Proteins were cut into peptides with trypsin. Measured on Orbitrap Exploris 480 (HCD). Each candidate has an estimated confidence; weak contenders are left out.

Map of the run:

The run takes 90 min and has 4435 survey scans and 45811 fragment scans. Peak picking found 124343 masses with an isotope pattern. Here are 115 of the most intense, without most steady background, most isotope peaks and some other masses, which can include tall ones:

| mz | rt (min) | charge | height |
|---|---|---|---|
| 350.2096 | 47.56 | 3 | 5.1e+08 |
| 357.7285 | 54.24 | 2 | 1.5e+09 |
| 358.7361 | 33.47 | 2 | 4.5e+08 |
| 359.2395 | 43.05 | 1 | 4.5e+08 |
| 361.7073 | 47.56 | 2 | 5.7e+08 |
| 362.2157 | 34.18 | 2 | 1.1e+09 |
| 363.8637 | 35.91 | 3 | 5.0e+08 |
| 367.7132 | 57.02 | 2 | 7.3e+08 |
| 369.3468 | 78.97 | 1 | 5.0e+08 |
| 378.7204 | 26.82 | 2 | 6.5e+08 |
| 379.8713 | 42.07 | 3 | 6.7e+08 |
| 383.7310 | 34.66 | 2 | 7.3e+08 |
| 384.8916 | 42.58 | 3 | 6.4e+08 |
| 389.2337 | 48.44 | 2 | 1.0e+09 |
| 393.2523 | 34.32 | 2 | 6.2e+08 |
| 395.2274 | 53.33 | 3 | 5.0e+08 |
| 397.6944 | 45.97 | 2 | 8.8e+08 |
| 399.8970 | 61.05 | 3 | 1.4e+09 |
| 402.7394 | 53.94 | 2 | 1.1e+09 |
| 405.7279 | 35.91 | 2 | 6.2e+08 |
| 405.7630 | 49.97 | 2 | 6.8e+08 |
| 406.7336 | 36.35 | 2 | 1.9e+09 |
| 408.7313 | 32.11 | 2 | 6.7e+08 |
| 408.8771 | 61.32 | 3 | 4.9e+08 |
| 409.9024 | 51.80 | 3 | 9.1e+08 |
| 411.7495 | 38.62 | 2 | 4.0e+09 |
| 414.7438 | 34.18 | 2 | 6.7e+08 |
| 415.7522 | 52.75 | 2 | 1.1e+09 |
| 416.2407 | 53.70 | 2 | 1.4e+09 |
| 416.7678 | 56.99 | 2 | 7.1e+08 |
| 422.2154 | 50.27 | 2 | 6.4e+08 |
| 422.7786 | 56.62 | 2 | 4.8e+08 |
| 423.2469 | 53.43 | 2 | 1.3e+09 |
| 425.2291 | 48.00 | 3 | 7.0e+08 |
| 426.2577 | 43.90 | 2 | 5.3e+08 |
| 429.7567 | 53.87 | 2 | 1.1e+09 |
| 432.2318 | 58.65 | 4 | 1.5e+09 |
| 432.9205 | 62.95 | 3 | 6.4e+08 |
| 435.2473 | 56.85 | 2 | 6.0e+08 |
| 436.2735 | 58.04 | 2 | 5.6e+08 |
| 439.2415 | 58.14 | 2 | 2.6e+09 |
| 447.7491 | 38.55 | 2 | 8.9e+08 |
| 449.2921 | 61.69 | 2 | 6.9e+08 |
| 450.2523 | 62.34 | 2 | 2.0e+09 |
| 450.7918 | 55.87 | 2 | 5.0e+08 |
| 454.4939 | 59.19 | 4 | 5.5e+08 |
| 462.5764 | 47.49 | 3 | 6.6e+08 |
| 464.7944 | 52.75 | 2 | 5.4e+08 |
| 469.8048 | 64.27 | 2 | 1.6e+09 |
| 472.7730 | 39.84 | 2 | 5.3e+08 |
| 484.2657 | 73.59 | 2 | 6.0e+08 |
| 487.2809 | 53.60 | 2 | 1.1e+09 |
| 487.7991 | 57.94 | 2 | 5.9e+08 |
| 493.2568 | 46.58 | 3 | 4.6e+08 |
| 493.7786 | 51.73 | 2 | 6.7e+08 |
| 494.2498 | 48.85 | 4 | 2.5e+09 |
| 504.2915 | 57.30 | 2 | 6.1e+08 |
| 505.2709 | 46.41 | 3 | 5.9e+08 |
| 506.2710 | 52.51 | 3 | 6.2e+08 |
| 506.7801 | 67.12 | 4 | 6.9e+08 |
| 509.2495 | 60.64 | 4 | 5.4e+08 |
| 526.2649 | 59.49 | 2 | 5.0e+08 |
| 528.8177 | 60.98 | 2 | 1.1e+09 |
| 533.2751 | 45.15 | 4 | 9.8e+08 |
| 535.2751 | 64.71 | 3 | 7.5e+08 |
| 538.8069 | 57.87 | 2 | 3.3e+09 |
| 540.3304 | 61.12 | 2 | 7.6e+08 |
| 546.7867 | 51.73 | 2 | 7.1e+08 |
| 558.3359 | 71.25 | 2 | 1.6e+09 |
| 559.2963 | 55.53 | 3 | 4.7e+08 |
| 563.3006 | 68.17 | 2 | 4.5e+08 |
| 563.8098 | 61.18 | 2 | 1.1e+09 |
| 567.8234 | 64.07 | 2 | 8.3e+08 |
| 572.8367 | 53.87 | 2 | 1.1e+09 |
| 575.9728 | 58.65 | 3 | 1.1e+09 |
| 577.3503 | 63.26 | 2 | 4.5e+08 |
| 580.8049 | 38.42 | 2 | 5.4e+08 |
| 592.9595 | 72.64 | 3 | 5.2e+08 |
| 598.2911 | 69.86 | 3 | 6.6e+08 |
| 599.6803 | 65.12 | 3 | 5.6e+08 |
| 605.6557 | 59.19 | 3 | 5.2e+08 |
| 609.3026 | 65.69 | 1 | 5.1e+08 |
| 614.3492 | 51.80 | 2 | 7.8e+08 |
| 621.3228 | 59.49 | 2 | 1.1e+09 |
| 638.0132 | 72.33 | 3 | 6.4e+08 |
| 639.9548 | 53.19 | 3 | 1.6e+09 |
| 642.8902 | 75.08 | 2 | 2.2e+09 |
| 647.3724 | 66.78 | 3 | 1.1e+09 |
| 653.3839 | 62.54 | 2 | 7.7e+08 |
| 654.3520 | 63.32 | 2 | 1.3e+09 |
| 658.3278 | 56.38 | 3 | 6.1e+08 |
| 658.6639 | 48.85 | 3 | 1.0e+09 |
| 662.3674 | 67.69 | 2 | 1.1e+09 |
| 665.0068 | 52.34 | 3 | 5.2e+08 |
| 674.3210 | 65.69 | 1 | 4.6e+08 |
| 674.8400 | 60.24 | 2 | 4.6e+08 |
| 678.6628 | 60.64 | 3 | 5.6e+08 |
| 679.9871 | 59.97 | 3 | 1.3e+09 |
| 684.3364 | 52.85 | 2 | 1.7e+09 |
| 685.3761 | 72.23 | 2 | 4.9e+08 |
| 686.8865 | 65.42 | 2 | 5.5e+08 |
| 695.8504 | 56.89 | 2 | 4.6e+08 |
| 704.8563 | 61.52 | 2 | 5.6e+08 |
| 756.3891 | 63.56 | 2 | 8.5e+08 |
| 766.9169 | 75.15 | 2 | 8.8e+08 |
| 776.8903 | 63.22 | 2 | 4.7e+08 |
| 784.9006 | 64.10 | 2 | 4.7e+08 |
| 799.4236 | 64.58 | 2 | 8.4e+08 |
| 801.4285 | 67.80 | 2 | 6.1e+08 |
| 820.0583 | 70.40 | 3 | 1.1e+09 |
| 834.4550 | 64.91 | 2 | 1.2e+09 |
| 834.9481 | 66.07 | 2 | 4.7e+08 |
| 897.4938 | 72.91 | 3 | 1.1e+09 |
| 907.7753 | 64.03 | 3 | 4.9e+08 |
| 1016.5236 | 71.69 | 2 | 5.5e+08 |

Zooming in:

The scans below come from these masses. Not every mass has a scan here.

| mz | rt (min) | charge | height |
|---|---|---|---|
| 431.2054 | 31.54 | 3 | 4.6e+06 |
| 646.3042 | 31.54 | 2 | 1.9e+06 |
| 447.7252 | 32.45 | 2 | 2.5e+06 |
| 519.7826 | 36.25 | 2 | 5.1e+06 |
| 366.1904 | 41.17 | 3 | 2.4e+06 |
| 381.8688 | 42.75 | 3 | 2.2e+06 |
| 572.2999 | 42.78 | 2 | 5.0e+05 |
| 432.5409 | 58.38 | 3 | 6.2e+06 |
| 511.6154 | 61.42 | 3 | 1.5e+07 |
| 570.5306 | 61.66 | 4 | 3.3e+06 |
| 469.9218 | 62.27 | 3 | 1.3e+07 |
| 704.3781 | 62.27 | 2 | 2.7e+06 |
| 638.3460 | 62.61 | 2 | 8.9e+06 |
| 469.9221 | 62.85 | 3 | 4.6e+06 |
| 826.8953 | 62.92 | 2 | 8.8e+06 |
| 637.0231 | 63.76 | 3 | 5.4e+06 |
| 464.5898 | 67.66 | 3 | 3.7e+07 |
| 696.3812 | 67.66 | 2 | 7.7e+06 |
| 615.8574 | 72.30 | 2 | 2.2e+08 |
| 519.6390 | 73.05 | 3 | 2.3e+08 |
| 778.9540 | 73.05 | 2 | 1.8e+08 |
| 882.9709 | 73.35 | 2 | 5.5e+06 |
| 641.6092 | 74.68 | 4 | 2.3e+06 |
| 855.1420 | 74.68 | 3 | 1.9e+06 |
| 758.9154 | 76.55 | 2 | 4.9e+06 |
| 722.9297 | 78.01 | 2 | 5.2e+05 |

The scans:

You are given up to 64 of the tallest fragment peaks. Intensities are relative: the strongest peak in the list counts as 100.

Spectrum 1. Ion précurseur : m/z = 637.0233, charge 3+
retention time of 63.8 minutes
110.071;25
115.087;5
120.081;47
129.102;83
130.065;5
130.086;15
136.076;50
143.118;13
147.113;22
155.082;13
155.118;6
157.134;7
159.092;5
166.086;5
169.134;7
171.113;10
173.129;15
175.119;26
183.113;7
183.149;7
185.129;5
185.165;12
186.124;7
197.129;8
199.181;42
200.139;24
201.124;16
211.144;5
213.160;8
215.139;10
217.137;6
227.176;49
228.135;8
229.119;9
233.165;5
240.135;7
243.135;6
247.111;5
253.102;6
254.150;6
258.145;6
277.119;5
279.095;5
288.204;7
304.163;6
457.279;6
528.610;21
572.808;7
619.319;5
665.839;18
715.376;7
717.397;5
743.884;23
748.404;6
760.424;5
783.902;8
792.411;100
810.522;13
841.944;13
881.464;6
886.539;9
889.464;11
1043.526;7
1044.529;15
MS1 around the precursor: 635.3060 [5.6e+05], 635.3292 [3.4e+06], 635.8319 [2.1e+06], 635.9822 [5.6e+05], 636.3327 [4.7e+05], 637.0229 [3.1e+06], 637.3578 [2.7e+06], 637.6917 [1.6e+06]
Sequence: LLVPGVGEIIGGSQREER
Conf.: 90%
Alternative assignments: n/a
Peak labels:
  175.119 y1
  199.181 a2
  227.176 b2
  228.135 int. IGG
  254.150 int. VPG
  304.163 y2
  528.610 y15+++
  572.808 y10++
  665.839 y12++
  715.376 y13++
  743.884 y14++
  783.902 y15-NH3++
  792.411 y15++
  841.944 y16++

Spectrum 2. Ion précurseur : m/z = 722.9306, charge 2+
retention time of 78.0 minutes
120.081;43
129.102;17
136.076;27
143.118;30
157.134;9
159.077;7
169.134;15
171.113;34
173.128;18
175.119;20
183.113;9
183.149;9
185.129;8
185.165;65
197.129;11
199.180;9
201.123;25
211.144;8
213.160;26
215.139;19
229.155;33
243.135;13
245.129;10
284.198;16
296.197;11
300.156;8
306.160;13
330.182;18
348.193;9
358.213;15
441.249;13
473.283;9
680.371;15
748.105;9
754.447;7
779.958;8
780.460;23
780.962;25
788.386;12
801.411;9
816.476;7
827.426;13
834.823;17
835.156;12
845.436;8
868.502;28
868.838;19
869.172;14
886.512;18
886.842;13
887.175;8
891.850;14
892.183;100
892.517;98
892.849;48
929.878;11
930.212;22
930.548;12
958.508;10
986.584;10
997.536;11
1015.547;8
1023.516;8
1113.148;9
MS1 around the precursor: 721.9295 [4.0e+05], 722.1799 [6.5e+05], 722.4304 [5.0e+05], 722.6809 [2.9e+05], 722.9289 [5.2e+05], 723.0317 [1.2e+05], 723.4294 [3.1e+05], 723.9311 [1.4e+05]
Sequence: unassigned

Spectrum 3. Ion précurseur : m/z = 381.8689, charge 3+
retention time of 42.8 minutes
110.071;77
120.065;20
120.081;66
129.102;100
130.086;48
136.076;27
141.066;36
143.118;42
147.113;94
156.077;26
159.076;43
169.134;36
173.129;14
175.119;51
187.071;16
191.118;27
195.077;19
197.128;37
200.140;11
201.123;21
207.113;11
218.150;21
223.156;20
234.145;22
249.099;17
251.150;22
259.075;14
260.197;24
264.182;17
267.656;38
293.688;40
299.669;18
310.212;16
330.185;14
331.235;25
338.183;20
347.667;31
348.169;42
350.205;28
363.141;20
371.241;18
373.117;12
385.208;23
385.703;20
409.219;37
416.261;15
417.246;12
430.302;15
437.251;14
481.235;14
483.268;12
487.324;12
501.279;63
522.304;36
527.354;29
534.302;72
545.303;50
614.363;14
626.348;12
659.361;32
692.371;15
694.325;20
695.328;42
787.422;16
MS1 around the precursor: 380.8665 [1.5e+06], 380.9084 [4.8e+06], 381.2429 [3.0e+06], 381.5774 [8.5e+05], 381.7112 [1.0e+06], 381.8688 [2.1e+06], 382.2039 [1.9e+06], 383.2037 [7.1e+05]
Sequence: GEGIQHIAYR
Conf.: 98%
Alternative assignments: n/a
Peak labels:
  110.071 H immonium
  136.076 Y immonium
  159.076 a2
  175.119 y1
  187.071 b2
  330.185 y5++
  338.183 y2
  385.703 y6-NH3++
  409.219 y3
  522.304 y4
  659.361 y5
  787.422 y6
Probable second peptide in the scan: RKTDLPVIAK (3+), giving y1 147.113, y2 218.150, y3 331.235, y4 430.302, b4 501.279, y5 527.354, b5 614.363

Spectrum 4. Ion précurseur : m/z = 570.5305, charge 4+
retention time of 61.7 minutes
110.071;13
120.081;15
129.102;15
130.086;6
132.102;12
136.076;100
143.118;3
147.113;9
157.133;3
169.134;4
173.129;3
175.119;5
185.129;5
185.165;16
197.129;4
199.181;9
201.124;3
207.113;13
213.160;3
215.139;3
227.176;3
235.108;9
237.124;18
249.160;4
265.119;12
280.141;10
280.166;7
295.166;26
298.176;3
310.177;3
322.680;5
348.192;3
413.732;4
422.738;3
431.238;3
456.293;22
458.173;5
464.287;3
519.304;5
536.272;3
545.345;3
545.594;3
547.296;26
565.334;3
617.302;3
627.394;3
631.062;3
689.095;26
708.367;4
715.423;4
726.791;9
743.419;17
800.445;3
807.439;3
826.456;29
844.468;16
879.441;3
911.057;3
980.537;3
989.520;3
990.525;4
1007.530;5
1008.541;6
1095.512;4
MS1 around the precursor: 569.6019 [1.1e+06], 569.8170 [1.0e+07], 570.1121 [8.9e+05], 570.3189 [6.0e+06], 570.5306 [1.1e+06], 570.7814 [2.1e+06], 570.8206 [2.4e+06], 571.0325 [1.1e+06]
Sequence: AYIIPSSDSHLSEYVADHFK
Conf.: 90%
Alternative assignments: n/a
Peak labels:
  110.071 H immonium
  120.081 F immonium
  129.102 y1-H2O
  130.086 y1-NH3
  136.076 Y immonium
  147.113 y1
  207.113 a2
  235.108 b2
  265.119 y4-NH3++
  280.166 int. IPS-H2O
  298.176 int. IPS
  348.192 b3
  431.238 y3
  545.594 y14+++
  617.302 y5
  879.441 y7
  1095.512 y9

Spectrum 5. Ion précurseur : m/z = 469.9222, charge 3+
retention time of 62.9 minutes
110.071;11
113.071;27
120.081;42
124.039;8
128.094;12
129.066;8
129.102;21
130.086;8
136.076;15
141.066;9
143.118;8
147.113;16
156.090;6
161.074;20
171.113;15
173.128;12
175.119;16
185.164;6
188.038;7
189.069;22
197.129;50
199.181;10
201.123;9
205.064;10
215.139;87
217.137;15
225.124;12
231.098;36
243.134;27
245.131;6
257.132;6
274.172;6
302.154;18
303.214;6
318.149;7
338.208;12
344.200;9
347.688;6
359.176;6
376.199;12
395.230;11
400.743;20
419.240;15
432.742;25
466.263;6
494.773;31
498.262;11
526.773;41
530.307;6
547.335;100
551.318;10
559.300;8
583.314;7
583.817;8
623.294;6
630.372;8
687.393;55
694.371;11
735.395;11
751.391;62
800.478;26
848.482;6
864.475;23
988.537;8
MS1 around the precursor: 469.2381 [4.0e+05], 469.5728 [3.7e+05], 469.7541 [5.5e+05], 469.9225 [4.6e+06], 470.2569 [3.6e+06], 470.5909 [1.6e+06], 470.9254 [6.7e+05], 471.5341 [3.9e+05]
Sequence: ELLGMLGM(ox)PFRK
Conf.: 99%
Alternative assignments: n/a
Peak labels:
  120.081 F immonium
  129.102 y1-H2O
  130.086 y1-NH3
  143.118 int. LG-CO
  147.113 y1
  161.074 int. GM-CO
  171.113 int. LG
  189.069 int. GM
  205.064 int. GM(ox)
  215.139 a2
  217.137 int. ML-CO
  225.124 b2-H2O
  243.134 b2
  245.131 int. ML
  274.172 y4++
  302.154 int. LGM
  303.214 y2
  318.149 int. LGM(ox)
  338.208 b3-H2O
  344.200 y6-CH4SO++
  347.688 y5++
  359.176 int. GMLG
  376.199 y6++
  395.230 b4-H2O
  400.743 y7-CH4SO++
  432.742 y7++
  466.263 y8-CH4SO++
  494.773 y9-CH4SO++
  498.262 y8++
  526.773 y9++
  530.307 y4-NH3
  547.335 y4
  551.318 y10-CH4SO++
  583.314 y10++
  583.817 y10++ 13C
  630.372 y5-CH4SO
  687.393 y6-CH4SO
  694.371 y5
  751.391 y6
  800.478 y7-CH4SO
  864.475 y7
  988.537 y9-CH4SO

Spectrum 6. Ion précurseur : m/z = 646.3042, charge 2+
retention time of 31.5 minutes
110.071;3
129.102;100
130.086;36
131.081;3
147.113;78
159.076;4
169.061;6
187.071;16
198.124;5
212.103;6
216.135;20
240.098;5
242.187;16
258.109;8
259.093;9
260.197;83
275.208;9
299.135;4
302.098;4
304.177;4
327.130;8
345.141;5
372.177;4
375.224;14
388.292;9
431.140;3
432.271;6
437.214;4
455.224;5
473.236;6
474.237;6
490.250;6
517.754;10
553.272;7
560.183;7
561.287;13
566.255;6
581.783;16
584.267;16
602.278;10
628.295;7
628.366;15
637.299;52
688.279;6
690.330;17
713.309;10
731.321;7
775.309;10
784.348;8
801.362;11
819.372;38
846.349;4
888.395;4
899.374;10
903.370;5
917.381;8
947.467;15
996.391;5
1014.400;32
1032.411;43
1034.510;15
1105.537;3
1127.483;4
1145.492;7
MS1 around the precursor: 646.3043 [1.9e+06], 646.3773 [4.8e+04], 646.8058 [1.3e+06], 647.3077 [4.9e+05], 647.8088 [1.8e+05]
Sequence: EGASKEEADDIK
Conf.: 99%
Alternative assignments: n/a
Peak labels:
  129.102 y1-H2O
  130.086 y1-NH3
  147.113 y1
  159.076 a2
  169.061 b2-H2O
  187.071 b2
  198.124 int. SK-H2O
  216.135 int. SK
  240.098 b3-H2O
  242.187 y2-H2O
  258.109 b3
  259.093 int. EE
  260.197 y2
  302.098 int. ADD
  327.130 b4-H2O
  345.141 b4
  375.224 y3
  431.140 int. EADD
  455.224 b5-H2O
  473.236 b5
  474.237 y8++
  490.250 y4
  517.754 y9++
  553.272 y10++
  561.287 y5
  581.783 y11++
  584.267 b6-H2O
  602.278 b6
  637.299 parent-H2O++
  690.330 y6
  713.309 b7-H2O
  731.321 b7
  784.348 b8-H2O
  801.362 y7-H2O
  819.372 y7
  899.374 b9-H2O
  917.381 b9
  947.467 y8
  1014.400 b10-H2O
  1032.411 b10
  1105.537 y10
  1127.483 b11-H2O
  1145.492 b11

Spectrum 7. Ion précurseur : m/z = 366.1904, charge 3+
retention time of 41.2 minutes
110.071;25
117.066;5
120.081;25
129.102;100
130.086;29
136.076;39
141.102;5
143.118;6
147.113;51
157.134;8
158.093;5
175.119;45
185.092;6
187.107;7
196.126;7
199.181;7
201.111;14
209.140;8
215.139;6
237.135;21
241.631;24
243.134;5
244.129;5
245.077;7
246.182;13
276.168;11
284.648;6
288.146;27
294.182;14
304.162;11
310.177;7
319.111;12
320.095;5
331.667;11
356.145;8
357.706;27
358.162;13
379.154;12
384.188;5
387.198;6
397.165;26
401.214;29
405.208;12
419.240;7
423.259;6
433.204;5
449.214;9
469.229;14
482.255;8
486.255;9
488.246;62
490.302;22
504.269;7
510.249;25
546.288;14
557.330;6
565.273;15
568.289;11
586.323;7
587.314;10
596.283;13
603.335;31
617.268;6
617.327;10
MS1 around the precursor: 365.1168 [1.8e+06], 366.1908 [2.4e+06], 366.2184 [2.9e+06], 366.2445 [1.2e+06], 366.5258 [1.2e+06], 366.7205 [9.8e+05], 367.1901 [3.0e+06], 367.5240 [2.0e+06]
Sequence: HVC(cam)IVSPER
Conf.: 99%
Alternative assignments: n/a
Peak labels:
  110.071 H immonium
  158.093 y1-NH3
  175.119 y1
  201.111 y3++
  209.140 a2
  237.135 b2
  304.162 y2
  379.154 b3-H2O
  384.188 y3-NH3
  397.165 b3
  401.214 y3
  482.255 a4
  488.246 y4
  510.249 b4
  587.314 y5

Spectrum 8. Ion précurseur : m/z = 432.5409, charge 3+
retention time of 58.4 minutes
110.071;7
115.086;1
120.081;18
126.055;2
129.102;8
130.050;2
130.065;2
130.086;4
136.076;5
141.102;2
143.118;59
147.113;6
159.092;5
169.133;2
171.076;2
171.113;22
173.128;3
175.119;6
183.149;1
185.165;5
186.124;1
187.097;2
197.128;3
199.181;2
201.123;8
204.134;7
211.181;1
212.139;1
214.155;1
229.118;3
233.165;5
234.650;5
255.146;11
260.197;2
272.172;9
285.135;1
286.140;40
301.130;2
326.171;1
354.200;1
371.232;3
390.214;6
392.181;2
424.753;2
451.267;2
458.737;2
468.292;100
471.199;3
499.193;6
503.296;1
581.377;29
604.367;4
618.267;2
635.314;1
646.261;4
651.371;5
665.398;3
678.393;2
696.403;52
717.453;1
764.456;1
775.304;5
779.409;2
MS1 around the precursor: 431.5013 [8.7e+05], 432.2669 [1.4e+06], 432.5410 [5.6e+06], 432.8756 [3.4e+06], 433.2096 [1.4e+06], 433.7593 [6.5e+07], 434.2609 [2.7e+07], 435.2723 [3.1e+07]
Sequence: ESYHFEIWGK
Conf.: 99%
Alternative assignments: n/a
Peak labels:
  110.071 H immonium
  120.081 F immonium
  129.102 y1-H2O
  130.086 y1-NH3
  136.076 Y immonium
  147.113 y1
  159.092 W immonium
  186.124 y2-H2O
  187.097 y3-NH3++
  204.134 y2
  390.214 y3
  458.737 y7++
  499.193 b4-H2O
  503.296 y4
  646.261 b5-H2O
  775.304 b6-H2O
  779.409 y6

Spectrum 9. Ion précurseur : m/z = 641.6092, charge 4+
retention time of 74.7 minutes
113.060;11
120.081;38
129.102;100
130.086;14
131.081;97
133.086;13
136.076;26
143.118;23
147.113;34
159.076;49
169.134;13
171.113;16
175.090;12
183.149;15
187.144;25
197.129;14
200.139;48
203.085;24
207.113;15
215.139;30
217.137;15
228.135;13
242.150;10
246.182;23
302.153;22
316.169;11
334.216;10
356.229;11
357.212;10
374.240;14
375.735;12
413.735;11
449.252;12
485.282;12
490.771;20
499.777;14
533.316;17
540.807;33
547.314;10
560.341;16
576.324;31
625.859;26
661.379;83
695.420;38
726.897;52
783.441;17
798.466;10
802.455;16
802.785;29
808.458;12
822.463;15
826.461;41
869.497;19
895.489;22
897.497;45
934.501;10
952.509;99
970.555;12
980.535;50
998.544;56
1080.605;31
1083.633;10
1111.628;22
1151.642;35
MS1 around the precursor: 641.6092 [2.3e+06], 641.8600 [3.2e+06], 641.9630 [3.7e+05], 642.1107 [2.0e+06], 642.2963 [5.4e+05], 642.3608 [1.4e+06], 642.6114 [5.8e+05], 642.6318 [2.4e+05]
Sequence: SAGIRPLMATLMAVAKGSFTSVQVK
Conf.: 99%
Alternative assignments: n/a
Peak labels:
  120.081 F immonium
  129.102 y1-H2O
  130.086 y1-NH3
  131.081 a2
  143.118 int. GI-CO
  147.113 y1
  159.076 b2
  171.113 int. GI
  175.090 int. MA-CO
  187.144 int. TL-CO
  197.129 int. TL-H2O
  200.139 int. AK
  203.085 int. MA
  215.139 int. TL
  228.135 int. VQ
  242.150 int. AGI
  246.182 y2
  302.153 int. MAV
  316.169 int. LMA
  356.229 y3-H2O
  357.212 y3-NH3
  374.240 y3
  413.735 b8++
  449.252 b9++
  485.282 b5
  490.771 b10-H2O++
  499.777 b10++
  540.807 y10++
  547.314 b11-H2O++
  560.341 y5
  576.324 y11++
  625.859 y12++
  695.420 b7
  726.897 y14++
  783.441 y15++
  798.466 a8
  802.455 y23+++
  802.785 y23+++ 13C
  808.458 y7
  826.461 b8
  869.497 a9
  895.489 y8
  897.497 b9
  934.501 y9-H2O
  952.509 y9
  970.555 a10
  980.535 b10-H2O
  998.544 b10
  1080.605 y10
  1083.633 a11
  1111.628 b11
  1151.642 y11

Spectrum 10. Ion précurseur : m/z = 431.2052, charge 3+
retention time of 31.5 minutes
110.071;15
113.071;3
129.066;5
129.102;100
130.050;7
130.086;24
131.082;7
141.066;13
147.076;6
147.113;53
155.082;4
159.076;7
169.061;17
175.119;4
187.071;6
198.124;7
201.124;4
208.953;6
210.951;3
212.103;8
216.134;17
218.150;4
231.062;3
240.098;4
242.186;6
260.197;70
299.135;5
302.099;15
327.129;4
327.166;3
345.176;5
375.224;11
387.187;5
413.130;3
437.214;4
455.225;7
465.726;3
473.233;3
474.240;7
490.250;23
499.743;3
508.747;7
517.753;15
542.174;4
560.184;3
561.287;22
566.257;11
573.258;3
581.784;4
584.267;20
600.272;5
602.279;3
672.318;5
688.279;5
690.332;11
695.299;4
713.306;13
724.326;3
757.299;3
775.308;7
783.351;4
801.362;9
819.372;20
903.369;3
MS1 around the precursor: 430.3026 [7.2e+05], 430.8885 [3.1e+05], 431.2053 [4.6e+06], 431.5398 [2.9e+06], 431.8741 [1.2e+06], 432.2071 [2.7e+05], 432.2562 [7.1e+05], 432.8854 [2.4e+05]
Same neutral mass as scan 6, in a different charge state and at about the same time. Shared peaks include that scan's y3, y4, y5, y6, y7, y8++, y9++ and y11++.
Sequence: EGASKEEADDIK
Conf.: 99%
Alternative assignments: n/a
Peak labels:
  129.066 int. GA
  129.102 y1-H2O
  130.086 y1-NH3
  147.113 y1
  159.076 a2
  169.061 b2-H2O
  187.071 b2
  198.124 int. SK-H2O
  216.134 int. SK
  231.062 int. DD
  240.098 b3-H2O
  242.186 y2-H2O
  260.197 y2
  302.099 int. ADD
  327.129 b4-H2O
  327.166 int. SKE-H2O
  345.176 int. SKE
  375.224 y3
  387.187 int. KEE
  455.225 b5-H2O
  465.726 y8-NH3++
  473.233 b5
  474.240 y8++
  490.250 y4
  508.747 y9-H2O++
  517.753 y9++
  561.287 y5
  581.784 y11++
  584.267 b6-H2O
  602.279 b6
  672.318 y6-H2O
  690.332 y6
  713.306 b7-H2O
  801.362 y7-H2O
  819.372 y7

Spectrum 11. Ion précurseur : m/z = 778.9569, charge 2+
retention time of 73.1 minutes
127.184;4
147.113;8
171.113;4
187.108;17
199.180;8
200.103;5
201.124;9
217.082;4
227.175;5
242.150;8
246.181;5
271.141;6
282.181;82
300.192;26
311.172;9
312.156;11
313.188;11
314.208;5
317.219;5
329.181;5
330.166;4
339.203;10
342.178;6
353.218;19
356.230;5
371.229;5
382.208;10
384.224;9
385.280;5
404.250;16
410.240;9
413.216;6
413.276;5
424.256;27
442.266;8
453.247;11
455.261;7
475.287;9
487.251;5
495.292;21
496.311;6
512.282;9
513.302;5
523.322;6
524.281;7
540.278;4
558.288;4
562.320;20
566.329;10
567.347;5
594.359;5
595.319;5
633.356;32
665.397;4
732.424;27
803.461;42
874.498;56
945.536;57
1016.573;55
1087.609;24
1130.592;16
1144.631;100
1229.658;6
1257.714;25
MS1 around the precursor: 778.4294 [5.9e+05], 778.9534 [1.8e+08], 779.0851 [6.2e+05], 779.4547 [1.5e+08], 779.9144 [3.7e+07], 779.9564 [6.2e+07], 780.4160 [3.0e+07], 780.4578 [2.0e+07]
Sequence: VSILGAAAAAVASASAVK
Conf.: 99%
Alternative assignments: n/a
Peak labels:
  147.113 y1
  171.113 int. LG
  187.108 b2
  199.180 int. IL-CO
  200.103 int. GAA
  201.124 int. SI
  227.175 int. IL
  242.150 int. LGA
  246.181 y2
  271.141 int. GAAA
  282.181 b3-H2O
  300.192 b3
  313.188 int. LGAA
  314.208 int. SIL
  317.219 y3
  329.181 int. AVAS
  371.229 int. SILG
  385.280 a4
  404.250 y4
  413.276 b4
  475.287 y5
  523.322 b6-H2O
  562.320 y6
  594.359 b7-H2O
  633.356 y7
  665.397 b8-H2O
  732.424 y8
  803.461 y9
  874.498 y10
  945.536 y11
  1016.573 y12
  1087.609 y13
  1144.631 y14
  1257.714 y15

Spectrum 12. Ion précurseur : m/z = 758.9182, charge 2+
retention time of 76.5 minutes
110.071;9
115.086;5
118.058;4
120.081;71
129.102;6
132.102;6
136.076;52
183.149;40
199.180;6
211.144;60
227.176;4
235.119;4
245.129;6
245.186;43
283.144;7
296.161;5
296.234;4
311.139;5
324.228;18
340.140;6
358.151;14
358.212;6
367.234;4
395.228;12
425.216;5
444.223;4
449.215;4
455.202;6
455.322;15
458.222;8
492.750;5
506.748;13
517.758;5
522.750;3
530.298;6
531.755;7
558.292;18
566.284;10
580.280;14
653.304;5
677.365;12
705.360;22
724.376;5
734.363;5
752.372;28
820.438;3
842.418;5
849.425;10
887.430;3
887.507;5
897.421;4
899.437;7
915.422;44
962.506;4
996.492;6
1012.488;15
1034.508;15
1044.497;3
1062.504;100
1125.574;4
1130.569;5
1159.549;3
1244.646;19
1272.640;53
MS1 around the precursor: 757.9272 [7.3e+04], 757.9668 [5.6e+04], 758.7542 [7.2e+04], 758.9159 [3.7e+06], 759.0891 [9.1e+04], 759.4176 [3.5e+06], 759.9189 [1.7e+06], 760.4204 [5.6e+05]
Sequence: GYHPPTVYFPLII
Conf.: 90%
Alternative assignments: n/a
Peak labels:
  110.071 H immonium
  120.081 F immonium
  132.102 y1
  136.076 Y immonium
  183.149 int. PL-CO
  211.144 int. PL
  227.176 y2-H2O
  235.119 int. HP
  245.129 int. FP
  245.186 y2
  283.144 int. YF-CO
  296.161 int. PPT
  311.139 int. YF
  324.228 int. PLI
  340.140 b3-H2O
  358.151 b3
  358.212 int. FPL
  395.228 int. PPTV
  449.215 b8-H2O++
  455.202 b4
  455.322 y4
  458.222 b8++
  522.750 b9-H2O++
  531.755 b9++
  558.292 int. PPTVY
  580.280 b10++
  653.304 b6
  705.360 int. PPTVYF
  724.376 a7
  734.363 b7-H2O
  752.372 b7
  897.421 b8-H2O
  1034.508 a9
  1044.497 b9-H2O
  1062.504 b9
  1159.549 b10
  1244.646 a11
  1272.640 b11

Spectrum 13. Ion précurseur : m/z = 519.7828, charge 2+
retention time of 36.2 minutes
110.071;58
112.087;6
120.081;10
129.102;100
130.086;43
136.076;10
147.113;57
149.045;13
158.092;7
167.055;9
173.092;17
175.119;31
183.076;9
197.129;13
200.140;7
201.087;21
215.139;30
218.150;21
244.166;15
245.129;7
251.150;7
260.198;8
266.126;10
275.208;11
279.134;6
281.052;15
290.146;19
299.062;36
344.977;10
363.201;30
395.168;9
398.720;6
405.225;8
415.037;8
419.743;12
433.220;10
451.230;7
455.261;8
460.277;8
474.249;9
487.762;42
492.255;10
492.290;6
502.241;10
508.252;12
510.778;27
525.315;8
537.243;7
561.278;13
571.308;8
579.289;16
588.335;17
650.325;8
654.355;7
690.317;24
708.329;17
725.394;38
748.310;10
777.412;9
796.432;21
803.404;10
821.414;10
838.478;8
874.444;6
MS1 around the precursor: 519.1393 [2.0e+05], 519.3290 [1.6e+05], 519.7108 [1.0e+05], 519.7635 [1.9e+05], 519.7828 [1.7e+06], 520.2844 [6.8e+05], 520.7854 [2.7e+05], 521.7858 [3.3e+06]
Sequence: EALHQELAK
Conf.: 99%
Alternative assignments: n/a
Peak labels:
  110.071 H immonium
  129.102 y1-H2O
  130.086 y1-NH3
  147.113 y1
  173.092 a2
  183.076 b2-H2O
  200.140 y2-H2O
  201.087 b2
  218.150 y2
  251.150 int. LH
  266.126 int. HQ
  290.146 b5++
  363.201 y6++
  395.168 int. HQE
  419.743 y7++
  433.220 b4-H2O
  451.230 b4
  455.261 y8++
  460.277 y4
  508.252 int. LHQE
  510.778 parent-H2O++
  561.278 b5-H2O
  571.308 y5-NH3
  579.289 b5
  588.335 y5
  690.317 b6-H2O
  708.329 b6
  725.394 y6
  803.404 b7-H2O
  821.414 b7
  838.478 y7
  874.444 b8-H2O

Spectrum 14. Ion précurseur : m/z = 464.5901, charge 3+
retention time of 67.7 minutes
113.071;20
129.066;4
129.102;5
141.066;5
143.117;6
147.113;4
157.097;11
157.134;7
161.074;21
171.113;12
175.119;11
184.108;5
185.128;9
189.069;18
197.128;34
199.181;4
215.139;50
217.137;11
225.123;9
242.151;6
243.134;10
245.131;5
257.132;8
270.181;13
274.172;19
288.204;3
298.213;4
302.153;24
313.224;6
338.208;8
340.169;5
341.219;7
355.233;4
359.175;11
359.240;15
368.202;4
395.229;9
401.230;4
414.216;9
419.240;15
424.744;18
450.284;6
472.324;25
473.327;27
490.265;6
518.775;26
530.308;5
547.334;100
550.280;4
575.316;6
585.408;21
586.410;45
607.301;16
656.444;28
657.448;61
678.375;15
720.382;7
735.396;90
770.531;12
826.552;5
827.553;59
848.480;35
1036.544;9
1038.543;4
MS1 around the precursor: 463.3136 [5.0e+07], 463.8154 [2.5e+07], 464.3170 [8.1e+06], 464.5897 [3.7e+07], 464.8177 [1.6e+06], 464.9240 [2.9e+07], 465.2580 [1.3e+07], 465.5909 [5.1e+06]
Compared with scan 5, this peptide measures about 16.00 Da lighter. Recurring here: scan 5's b2, y1, y4 and y4++. Moved by the same mass, divided by the ion's charge: scan 5's y5 to 678.375, y6 to 735.396, y6++ to 368.202, y7 to 848.480, y7++ to 424.744.
Sequence: ELLGMLGMPFRK
Conf.: 99%
Alternative assignments: n/a
Peak labels:
  129.102 y1-H2O
  143.117 int. LG-CO
  147.113 y1
  161.074 int. GM-CO
  171.113 int. LG
  189.069 int. GM
  215.139 a2
  217.137 int. ML-CO
  225.123 b2-H2O
  243.134 b2
  245.131 int. ML
  274.172 y4++
  302.153 int. LGM
  338.208 b3-H2O
  359.175 int. GMLG
  368.202 y6++
  395.229 b4-H2O
  401.230 int. PFR
  424.744 y7++
  450.284 y3
  490.265 y8++
  518.775 y9++
  530.308 y4-NH3
  547.334 y4
  575.316 y10++
  678.375 y5
  735.396 y6
  848.480 y7
  1036.544 y9
Probable second peptide in the scan: VGLAILAIR (2+), giving b2 157.097, y1 175.119, b3 270.181, y2 288.204, b4 341.219, y3 359.240, y4 472.324, y5 585.408, y6 656.444, y8 826.552

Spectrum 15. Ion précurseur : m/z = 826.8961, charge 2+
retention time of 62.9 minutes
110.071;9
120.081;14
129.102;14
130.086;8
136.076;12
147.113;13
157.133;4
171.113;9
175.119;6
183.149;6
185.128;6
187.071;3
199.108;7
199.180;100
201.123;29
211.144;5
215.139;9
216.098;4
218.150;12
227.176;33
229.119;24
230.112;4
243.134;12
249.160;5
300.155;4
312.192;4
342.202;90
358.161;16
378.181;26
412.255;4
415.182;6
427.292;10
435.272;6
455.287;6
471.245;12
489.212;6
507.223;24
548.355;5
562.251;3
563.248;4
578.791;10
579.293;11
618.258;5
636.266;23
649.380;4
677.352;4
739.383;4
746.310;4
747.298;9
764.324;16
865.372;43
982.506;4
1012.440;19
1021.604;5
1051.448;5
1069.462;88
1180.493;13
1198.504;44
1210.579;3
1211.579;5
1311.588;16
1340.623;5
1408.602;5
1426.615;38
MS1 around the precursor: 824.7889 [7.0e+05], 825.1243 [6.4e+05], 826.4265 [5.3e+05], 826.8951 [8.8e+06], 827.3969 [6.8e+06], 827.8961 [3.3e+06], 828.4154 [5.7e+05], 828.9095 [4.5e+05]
Sequence: LIDLEGFTQEEC(cam)AK
Conf.: 99%
Alternative assignments: n/a
Peak labels:
  120.081 F immonium
  129.102 y1-H2O
  130.086 y1-NH3
  147.113 y1
  187.071 int. EG
  199.180 a2
  201.123 y2-NH3
  215.139 int. LE-CO
  218.150 y2
  227.176 b2
  229.119 int. ID
  230.112 int. TQ
  243.134 int. LE
  300.155 int. LEG
  342.202 b3
  358.161 int. DLE
  378.181 y3
  415.182 int. DLEG
  427.292 a4
  455.287 b4
  471.245 int. IDLE
  489.212 y4-H2O
  507.223 y4
  618.258 y5-H2O
  636.266 y5
  746.310 y6-H2O
  747.298 y6-NH3
  764.324 y6
  865.372 y7
  1012.440 y8
  1051.448 y9-H2O
  1069.462 y9
  1180.493 y10-H2O
  1198.504 y10
  1311.588 y11
  1408.602 y12-H2O
  1426.615 y12

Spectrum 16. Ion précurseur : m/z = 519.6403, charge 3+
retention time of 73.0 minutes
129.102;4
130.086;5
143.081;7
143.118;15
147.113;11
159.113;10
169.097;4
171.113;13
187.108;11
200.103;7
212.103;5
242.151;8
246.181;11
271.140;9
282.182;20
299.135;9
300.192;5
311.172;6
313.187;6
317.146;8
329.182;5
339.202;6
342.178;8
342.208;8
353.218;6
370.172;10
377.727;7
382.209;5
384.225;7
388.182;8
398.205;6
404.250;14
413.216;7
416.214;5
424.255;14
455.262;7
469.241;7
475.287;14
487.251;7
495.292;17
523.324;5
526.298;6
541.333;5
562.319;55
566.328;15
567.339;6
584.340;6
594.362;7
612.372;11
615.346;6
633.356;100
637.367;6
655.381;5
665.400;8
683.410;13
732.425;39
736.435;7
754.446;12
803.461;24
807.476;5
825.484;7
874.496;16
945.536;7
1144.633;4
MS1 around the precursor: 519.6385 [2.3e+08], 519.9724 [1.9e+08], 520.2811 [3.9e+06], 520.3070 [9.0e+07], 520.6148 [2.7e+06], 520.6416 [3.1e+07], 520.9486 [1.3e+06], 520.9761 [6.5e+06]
The same neutral mass as scan 11, in a different charge state and at about the same time. Recurring here: that scan's y5, y6, y7, y8, y9, y10, y11 and y14.
Sequence: VSILGAAAAAVASASAVK
Conf.: 99%
Alternative assignments: n/a
Peak labels:
  129.102 y1-H2O
  130.086 y1-NH3
  143.081 int. AA
  143.118 int. LG-CO
  147.113 y1
  159.113 y3++
  169.097 b2-H2O
  171.113 int. LG
  187.108 b2
  200.103 int. GAA
  242.151 int. LGA
  246.181 y2
  271.140 int. GAAA
  282.182 b3-H2O
  300.192 b3
  313.187 int. LGAA
  317.146 int. ASAS
  329.182 int. AVAS
  404.250 y4
  475.287 y5
  523.324 b6-H2O
  541.333 b6
  562.319 y6
  594.362 b7-H2O
  612.372 b7
  615.346 y7-H2O
  633.356 y7
  665.400 b8-H2O
  683.410 b8
  732.425 y8
  736.435 b9-H2O
  754.446 b9
  803.461 y9
  807.476 b10-H2O
  825.484 b10
  874.496 y10
  945.536 y11
  1144.633 y14

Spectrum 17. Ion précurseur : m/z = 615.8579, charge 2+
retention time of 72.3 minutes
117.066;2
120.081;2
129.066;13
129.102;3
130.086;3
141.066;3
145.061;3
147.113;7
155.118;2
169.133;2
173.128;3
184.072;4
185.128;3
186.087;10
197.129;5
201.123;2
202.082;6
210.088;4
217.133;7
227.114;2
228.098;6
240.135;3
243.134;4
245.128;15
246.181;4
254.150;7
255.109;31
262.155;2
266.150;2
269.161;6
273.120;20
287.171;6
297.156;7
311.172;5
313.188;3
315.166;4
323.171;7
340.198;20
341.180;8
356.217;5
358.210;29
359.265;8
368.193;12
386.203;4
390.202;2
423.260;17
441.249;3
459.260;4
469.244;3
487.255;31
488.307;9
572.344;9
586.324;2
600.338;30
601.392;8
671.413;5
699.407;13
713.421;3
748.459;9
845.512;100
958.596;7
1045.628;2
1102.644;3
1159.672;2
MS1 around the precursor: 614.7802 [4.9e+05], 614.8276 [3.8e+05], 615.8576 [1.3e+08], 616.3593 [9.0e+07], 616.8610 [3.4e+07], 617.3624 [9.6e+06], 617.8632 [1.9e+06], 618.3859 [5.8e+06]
Sequence: AGGSLPFLELVK
Conf.: 99%
Alternative assignments: n/a
Peak labels:
  117.066 int. GS-CO
  120.081 F immonium
  129.066 b2
  129.102 y1-H2O
  130.086 y1-NH3
  145.061 int. GS
  147.113 y1
  173.128 int. SL-CO
  184.072 int. GGS-H2O
  186.087 b3
  201.123 int. SL
  202.082 int. GGS
  217.133 int. PF-CO
  243.134 int. LE
  245.128 int. PF
  246.181 y2
  255.109 b4-H2O
  273.120 b4
  315.166 int. GGSL
  356.217 int. LEL
  358.210 a5
  359.265 y3
  368.193 b5-H2O
  386.203 b5
  390.202 int. FLE
  423.260 y7++
  487.255 int. PFLE
  488.307 y4
  600.338 int. PFLEL
  601.392 y5
  699.407 int. PFLELV
  748.459 y6
  845.512 y7
  958.596 y8
  1045.628 y9
  1102.644 y10
  1159.672 y11

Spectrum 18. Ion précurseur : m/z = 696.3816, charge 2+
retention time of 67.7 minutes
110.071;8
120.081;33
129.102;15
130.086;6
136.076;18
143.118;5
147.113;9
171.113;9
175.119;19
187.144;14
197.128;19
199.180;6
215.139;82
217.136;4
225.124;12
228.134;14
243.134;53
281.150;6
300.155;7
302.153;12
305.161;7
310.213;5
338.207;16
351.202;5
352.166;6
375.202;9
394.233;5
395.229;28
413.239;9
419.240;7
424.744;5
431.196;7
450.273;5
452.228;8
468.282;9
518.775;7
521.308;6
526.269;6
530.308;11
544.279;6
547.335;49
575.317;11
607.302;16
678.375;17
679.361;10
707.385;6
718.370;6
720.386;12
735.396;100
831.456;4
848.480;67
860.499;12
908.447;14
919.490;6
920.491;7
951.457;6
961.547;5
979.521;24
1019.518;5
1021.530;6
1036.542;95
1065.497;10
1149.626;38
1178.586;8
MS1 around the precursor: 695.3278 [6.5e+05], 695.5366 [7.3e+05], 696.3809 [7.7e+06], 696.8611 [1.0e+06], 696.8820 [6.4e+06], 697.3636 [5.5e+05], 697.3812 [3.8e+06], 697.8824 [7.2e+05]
The same neutral mass as scan 14, in a different charge state and at about the same time. The peaks in common include scan 14's y4, y5, y6, y7, y7++, y9, y9++ and y10++.
Sequence: ELLGMLGMPFRK
Conf.: 99%
Alternative assignments: n/a
Peak labels:
  120.081 F immonium
  129.102 y1-H2O
  130.086 y1-NH3
  143.118 int. LG-CO
  147.113 y1
  171.113 int. LG
  215.139 a2
  225.124 b2-H2O
  243.134 b2
  302.153 int. LGM
  338.207 b3-H2O
  395.229 b4-H2O
  413.239 b4
  424.744 y7++
  518.775 y9++
  526.269 b5-H2O
  530.308 y4-NH3
  544.279 b5
  547.335 y4
  575.317 y10++
  678.375 y5
  718.370 y6-NH3
  735.396 y6
  831.456 y7-NH3
  848.480 y7
  979.521 y8
  1019.518 y9-NH3
  1036.542 y9
  1149.626 y10

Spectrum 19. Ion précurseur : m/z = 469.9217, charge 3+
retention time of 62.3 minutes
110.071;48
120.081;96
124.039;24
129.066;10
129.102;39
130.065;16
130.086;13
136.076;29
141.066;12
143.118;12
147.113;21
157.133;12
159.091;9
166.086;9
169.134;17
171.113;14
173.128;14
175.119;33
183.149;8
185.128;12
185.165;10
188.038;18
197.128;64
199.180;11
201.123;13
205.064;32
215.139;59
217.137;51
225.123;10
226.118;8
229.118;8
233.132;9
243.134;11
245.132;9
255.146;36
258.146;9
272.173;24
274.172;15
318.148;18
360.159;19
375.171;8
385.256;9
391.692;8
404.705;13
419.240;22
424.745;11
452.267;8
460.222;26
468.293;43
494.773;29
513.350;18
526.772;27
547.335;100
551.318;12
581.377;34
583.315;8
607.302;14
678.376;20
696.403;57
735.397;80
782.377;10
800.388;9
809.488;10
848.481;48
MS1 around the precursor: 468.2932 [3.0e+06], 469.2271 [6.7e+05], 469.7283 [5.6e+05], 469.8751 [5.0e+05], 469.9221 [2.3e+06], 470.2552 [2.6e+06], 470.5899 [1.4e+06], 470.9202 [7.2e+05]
The same precursor as scan 5. A modification may sit on another residue here, which would move the fragments between the two sites. Recurring here: that scan's b2, y1, y4, y4++, y9++ and y10++.
Sequence: ELLGM(ox)LGMPFRK
Conf.: 99%
Alternative assignments: n/a
Peak labels:
  120.081 F immonium
  129.102 y1-H2O
  130.086 y1-NH3
  147.113 y1
  215.139 a2
  225.123 b2-H2O
  243.134 b2
  274.172 y4++
  318.148 int. LGM(ox)
  375.171 int. GM(ox)LG
  424.745 y7++
  494.773 y9-CH4SO++
  526.772 y9++
  547.335 y4
  551.318 y10-CH4SO++
  583.315 y10++
  678.376 y5
  735.397 y6
  848.481 y7

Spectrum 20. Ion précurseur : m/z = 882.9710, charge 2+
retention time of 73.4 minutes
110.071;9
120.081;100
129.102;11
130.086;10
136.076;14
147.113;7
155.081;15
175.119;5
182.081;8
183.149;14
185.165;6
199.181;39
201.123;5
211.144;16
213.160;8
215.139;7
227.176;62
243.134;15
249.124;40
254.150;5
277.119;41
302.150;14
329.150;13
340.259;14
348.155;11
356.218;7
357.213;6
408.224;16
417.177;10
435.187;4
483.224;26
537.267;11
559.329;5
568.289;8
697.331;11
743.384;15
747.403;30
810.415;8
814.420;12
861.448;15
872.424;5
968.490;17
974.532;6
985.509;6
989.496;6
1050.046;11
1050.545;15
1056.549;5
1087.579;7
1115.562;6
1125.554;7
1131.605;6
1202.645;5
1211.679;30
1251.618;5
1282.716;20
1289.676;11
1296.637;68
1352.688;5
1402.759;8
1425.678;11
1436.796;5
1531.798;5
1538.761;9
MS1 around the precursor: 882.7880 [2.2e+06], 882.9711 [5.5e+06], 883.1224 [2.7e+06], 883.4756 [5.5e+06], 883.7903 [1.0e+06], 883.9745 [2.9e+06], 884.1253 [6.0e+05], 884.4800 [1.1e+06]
Sequence: LLLEPLNRFDAPGFY
Conf.: 99%
Alternative assignments: n/a
Peak labels:
  120.081 F immonium
  136.076 Y immonium
  155.081 int. PG
  182.081 y1
  183.149 int. PL-CO
  199.181 a2
  211.144 int. PL
  215.139 int. LE-CO
  227.176 b2
  243.134 int. LE
  302.150 int. PGF
  329.150 y2
  340.259 b3
  356.218 int. LLE
  483.224 y4
  743.384 int. PLNRFD
  1211.679 b10
  1282.716 b11
  1296.637 y11
  1425.678 y12
  1436.796 b13
  1538.761 y13

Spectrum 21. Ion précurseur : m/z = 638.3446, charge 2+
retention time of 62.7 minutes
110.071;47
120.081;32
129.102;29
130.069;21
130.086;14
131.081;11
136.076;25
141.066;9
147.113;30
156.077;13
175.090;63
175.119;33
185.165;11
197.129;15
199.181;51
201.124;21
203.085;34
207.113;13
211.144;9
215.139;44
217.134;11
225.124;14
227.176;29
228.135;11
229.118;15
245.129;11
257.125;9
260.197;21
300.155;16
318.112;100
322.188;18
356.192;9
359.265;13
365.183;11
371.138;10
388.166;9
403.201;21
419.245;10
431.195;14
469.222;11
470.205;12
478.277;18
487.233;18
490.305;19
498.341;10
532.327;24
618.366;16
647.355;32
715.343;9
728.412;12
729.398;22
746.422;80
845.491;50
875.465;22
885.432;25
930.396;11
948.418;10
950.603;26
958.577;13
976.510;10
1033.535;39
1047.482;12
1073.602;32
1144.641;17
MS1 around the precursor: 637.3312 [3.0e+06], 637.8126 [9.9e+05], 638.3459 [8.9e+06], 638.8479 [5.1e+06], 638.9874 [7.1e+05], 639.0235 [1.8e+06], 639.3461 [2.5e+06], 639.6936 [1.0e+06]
Sequence: MADLVQQMVIK
Conf.: 99%
Alternative assignments: n/a
Peak labels:
  129.102 y1-H2O
  130.086 y1-NH3
  147.113 y1
  175.090 a2
  203.085 b2
  260.197 y2
  300.155 int. ADL
  318.112 b3
  356.192 int. VQQ
  359.265 y3
  388.166 int. QQM
  403.201 a4
  431.195 b4
  487.233 int. VQQM
  490.305 y4
  618.366 y5
  729.398 y6-NH3
  746.422 y6
  845.491 y7
  958.577 y8
  1073.602 y9
  1144.641 y10

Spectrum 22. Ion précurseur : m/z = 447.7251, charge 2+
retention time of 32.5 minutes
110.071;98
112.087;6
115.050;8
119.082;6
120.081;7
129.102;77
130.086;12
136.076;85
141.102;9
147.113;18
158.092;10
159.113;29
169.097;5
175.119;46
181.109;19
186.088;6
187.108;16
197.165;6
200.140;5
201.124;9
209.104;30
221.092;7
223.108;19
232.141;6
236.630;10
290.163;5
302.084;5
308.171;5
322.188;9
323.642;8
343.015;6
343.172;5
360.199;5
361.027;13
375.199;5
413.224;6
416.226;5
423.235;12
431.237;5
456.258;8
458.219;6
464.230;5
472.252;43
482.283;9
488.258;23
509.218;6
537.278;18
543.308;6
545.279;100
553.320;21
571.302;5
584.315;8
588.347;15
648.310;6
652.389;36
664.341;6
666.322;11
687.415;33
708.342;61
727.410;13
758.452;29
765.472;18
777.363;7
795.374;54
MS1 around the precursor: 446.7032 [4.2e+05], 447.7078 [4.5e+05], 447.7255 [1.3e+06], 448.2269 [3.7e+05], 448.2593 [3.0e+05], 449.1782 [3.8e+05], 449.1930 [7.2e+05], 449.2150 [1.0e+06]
Sequence: VSYGGAQGR
Conf.: 99%
Alternative assignments: n/a
Peak labels:
  112.087 R-NH3 immonium
  136.076 Y immonium
  158.092 y1-NH3
  159.113 a2
  169.097 b2-H2O
  175.119 y1
  186.088 int. GGA
  187.108 b2
  232.141 y2
  343.172 y3-NH3
  360.199 y3
  413.224 y4-H2O
  431.237 y4
  488.258 y5
  545.279 y6
  708.342 y7
  777.363 y8-H2O
  795.374 y8

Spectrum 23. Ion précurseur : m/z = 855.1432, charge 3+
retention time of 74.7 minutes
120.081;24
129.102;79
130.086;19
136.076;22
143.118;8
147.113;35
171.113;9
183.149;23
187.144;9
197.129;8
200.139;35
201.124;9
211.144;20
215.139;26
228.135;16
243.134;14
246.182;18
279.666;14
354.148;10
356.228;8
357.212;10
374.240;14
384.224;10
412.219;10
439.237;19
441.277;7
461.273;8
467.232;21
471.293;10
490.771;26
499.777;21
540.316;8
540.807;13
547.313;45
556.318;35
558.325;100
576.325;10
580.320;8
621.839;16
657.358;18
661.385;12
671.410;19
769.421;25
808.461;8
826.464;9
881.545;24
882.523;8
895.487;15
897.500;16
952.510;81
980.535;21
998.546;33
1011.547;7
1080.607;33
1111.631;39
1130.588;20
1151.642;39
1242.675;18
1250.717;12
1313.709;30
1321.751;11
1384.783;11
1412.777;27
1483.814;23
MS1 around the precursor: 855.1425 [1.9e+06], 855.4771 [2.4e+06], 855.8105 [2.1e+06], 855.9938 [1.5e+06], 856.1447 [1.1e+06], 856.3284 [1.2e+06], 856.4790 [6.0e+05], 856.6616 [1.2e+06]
Same neutral mass as scan 9, in a different charge state and at about the same time. Recurring here: that scan's y3, y7, y8, y9, y10, y10++, y11 and y11++.
Sequence: SAGIRPLMATLMAVAKGSFTSVQVK
Conf.: 99%
Alternative assignments: n/a
Peak labels:
  120.081 F immonium
  129.102 y1-H2O
  130.086 y1-NH3
  143.118 int. GI-CO
  147.113 y1
  171.113 int. GI
  183.149 int. PL-CO
  187.144 int. TL-CO
  197.129 int. TL-H2O
  200.139 int. AK
  211.144 int. PL
  215.139 int. TL
  228.135 int. VQ
  246.182 y2
  356.228 y3-H2O
  357.212 y3-NH3
  374.240 y3
  490.771 b10-H2O++
  499.777 b10++
  540.807 y10++
  547.313 b11-H2O++
  556.318 b11++
  576.325 y11++
  621.839 b12++
  657.358 b13++
  661.385 y6
  808.461 y7
  826.464 b8
  895.487 y8
  897.500 b9
  952.510 y9
  980.535 b10-H2O
  998.546 b10
  1080.607 y10
  1111.631 b11
  1151.642 y11
  1242.675 b12
  1250.717 y12
  1313.709 b13
  1321.751 y13
  1384.783 a14
  1412.777 b14
  1483.814 b15

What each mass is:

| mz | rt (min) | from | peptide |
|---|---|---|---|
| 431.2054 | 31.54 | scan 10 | EGASKEEADDIK |
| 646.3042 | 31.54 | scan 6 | EGASKEEADDIK |
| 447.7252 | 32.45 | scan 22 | VSYGGAQGR |
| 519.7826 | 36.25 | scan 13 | EALHQELAK |
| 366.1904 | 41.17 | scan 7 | HVC(cam)IVSPER |
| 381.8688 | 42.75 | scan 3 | GEGIQHIAYR |
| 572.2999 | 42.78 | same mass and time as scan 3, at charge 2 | GEGIQHIAYR |
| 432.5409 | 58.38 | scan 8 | ESYHFEIWGK |
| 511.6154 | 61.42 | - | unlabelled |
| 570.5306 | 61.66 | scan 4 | AYIIPSSDSHLSEYVADHFK |
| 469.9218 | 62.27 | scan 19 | ELLGM(ox)LGMPFRK |
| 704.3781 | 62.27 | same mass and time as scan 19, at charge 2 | ELLGM(ox)LGMPFRK |
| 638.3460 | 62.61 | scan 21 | MADLVQQMVIK |
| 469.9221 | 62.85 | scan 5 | ELLGMLGM(ox)PFRK |
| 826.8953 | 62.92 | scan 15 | LIDLEGFTQEEC(cam)AK |
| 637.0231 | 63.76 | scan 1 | LLVPGVGEIIGGSQREER |
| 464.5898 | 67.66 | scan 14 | ELLGMLGMPFRK |
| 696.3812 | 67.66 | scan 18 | ELLGMLGMPFRK |
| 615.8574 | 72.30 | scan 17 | AGGSLPFLELVK |
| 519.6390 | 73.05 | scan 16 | VSILGAAAAAVASASAVK |
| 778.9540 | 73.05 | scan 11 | VSILGAAAAAVASASAVK |
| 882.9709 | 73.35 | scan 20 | LLLEPLNRFDAPGFY |
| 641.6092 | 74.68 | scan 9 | SAGIRPLMATLMAVAKGSFTSVQVK |
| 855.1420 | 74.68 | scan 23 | SAGIRPLMATLMAVAKGSFTSVQVK |
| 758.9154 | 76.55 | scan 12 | GYHPPTVYFPLII |
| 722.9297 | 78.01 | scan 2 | unlabelled |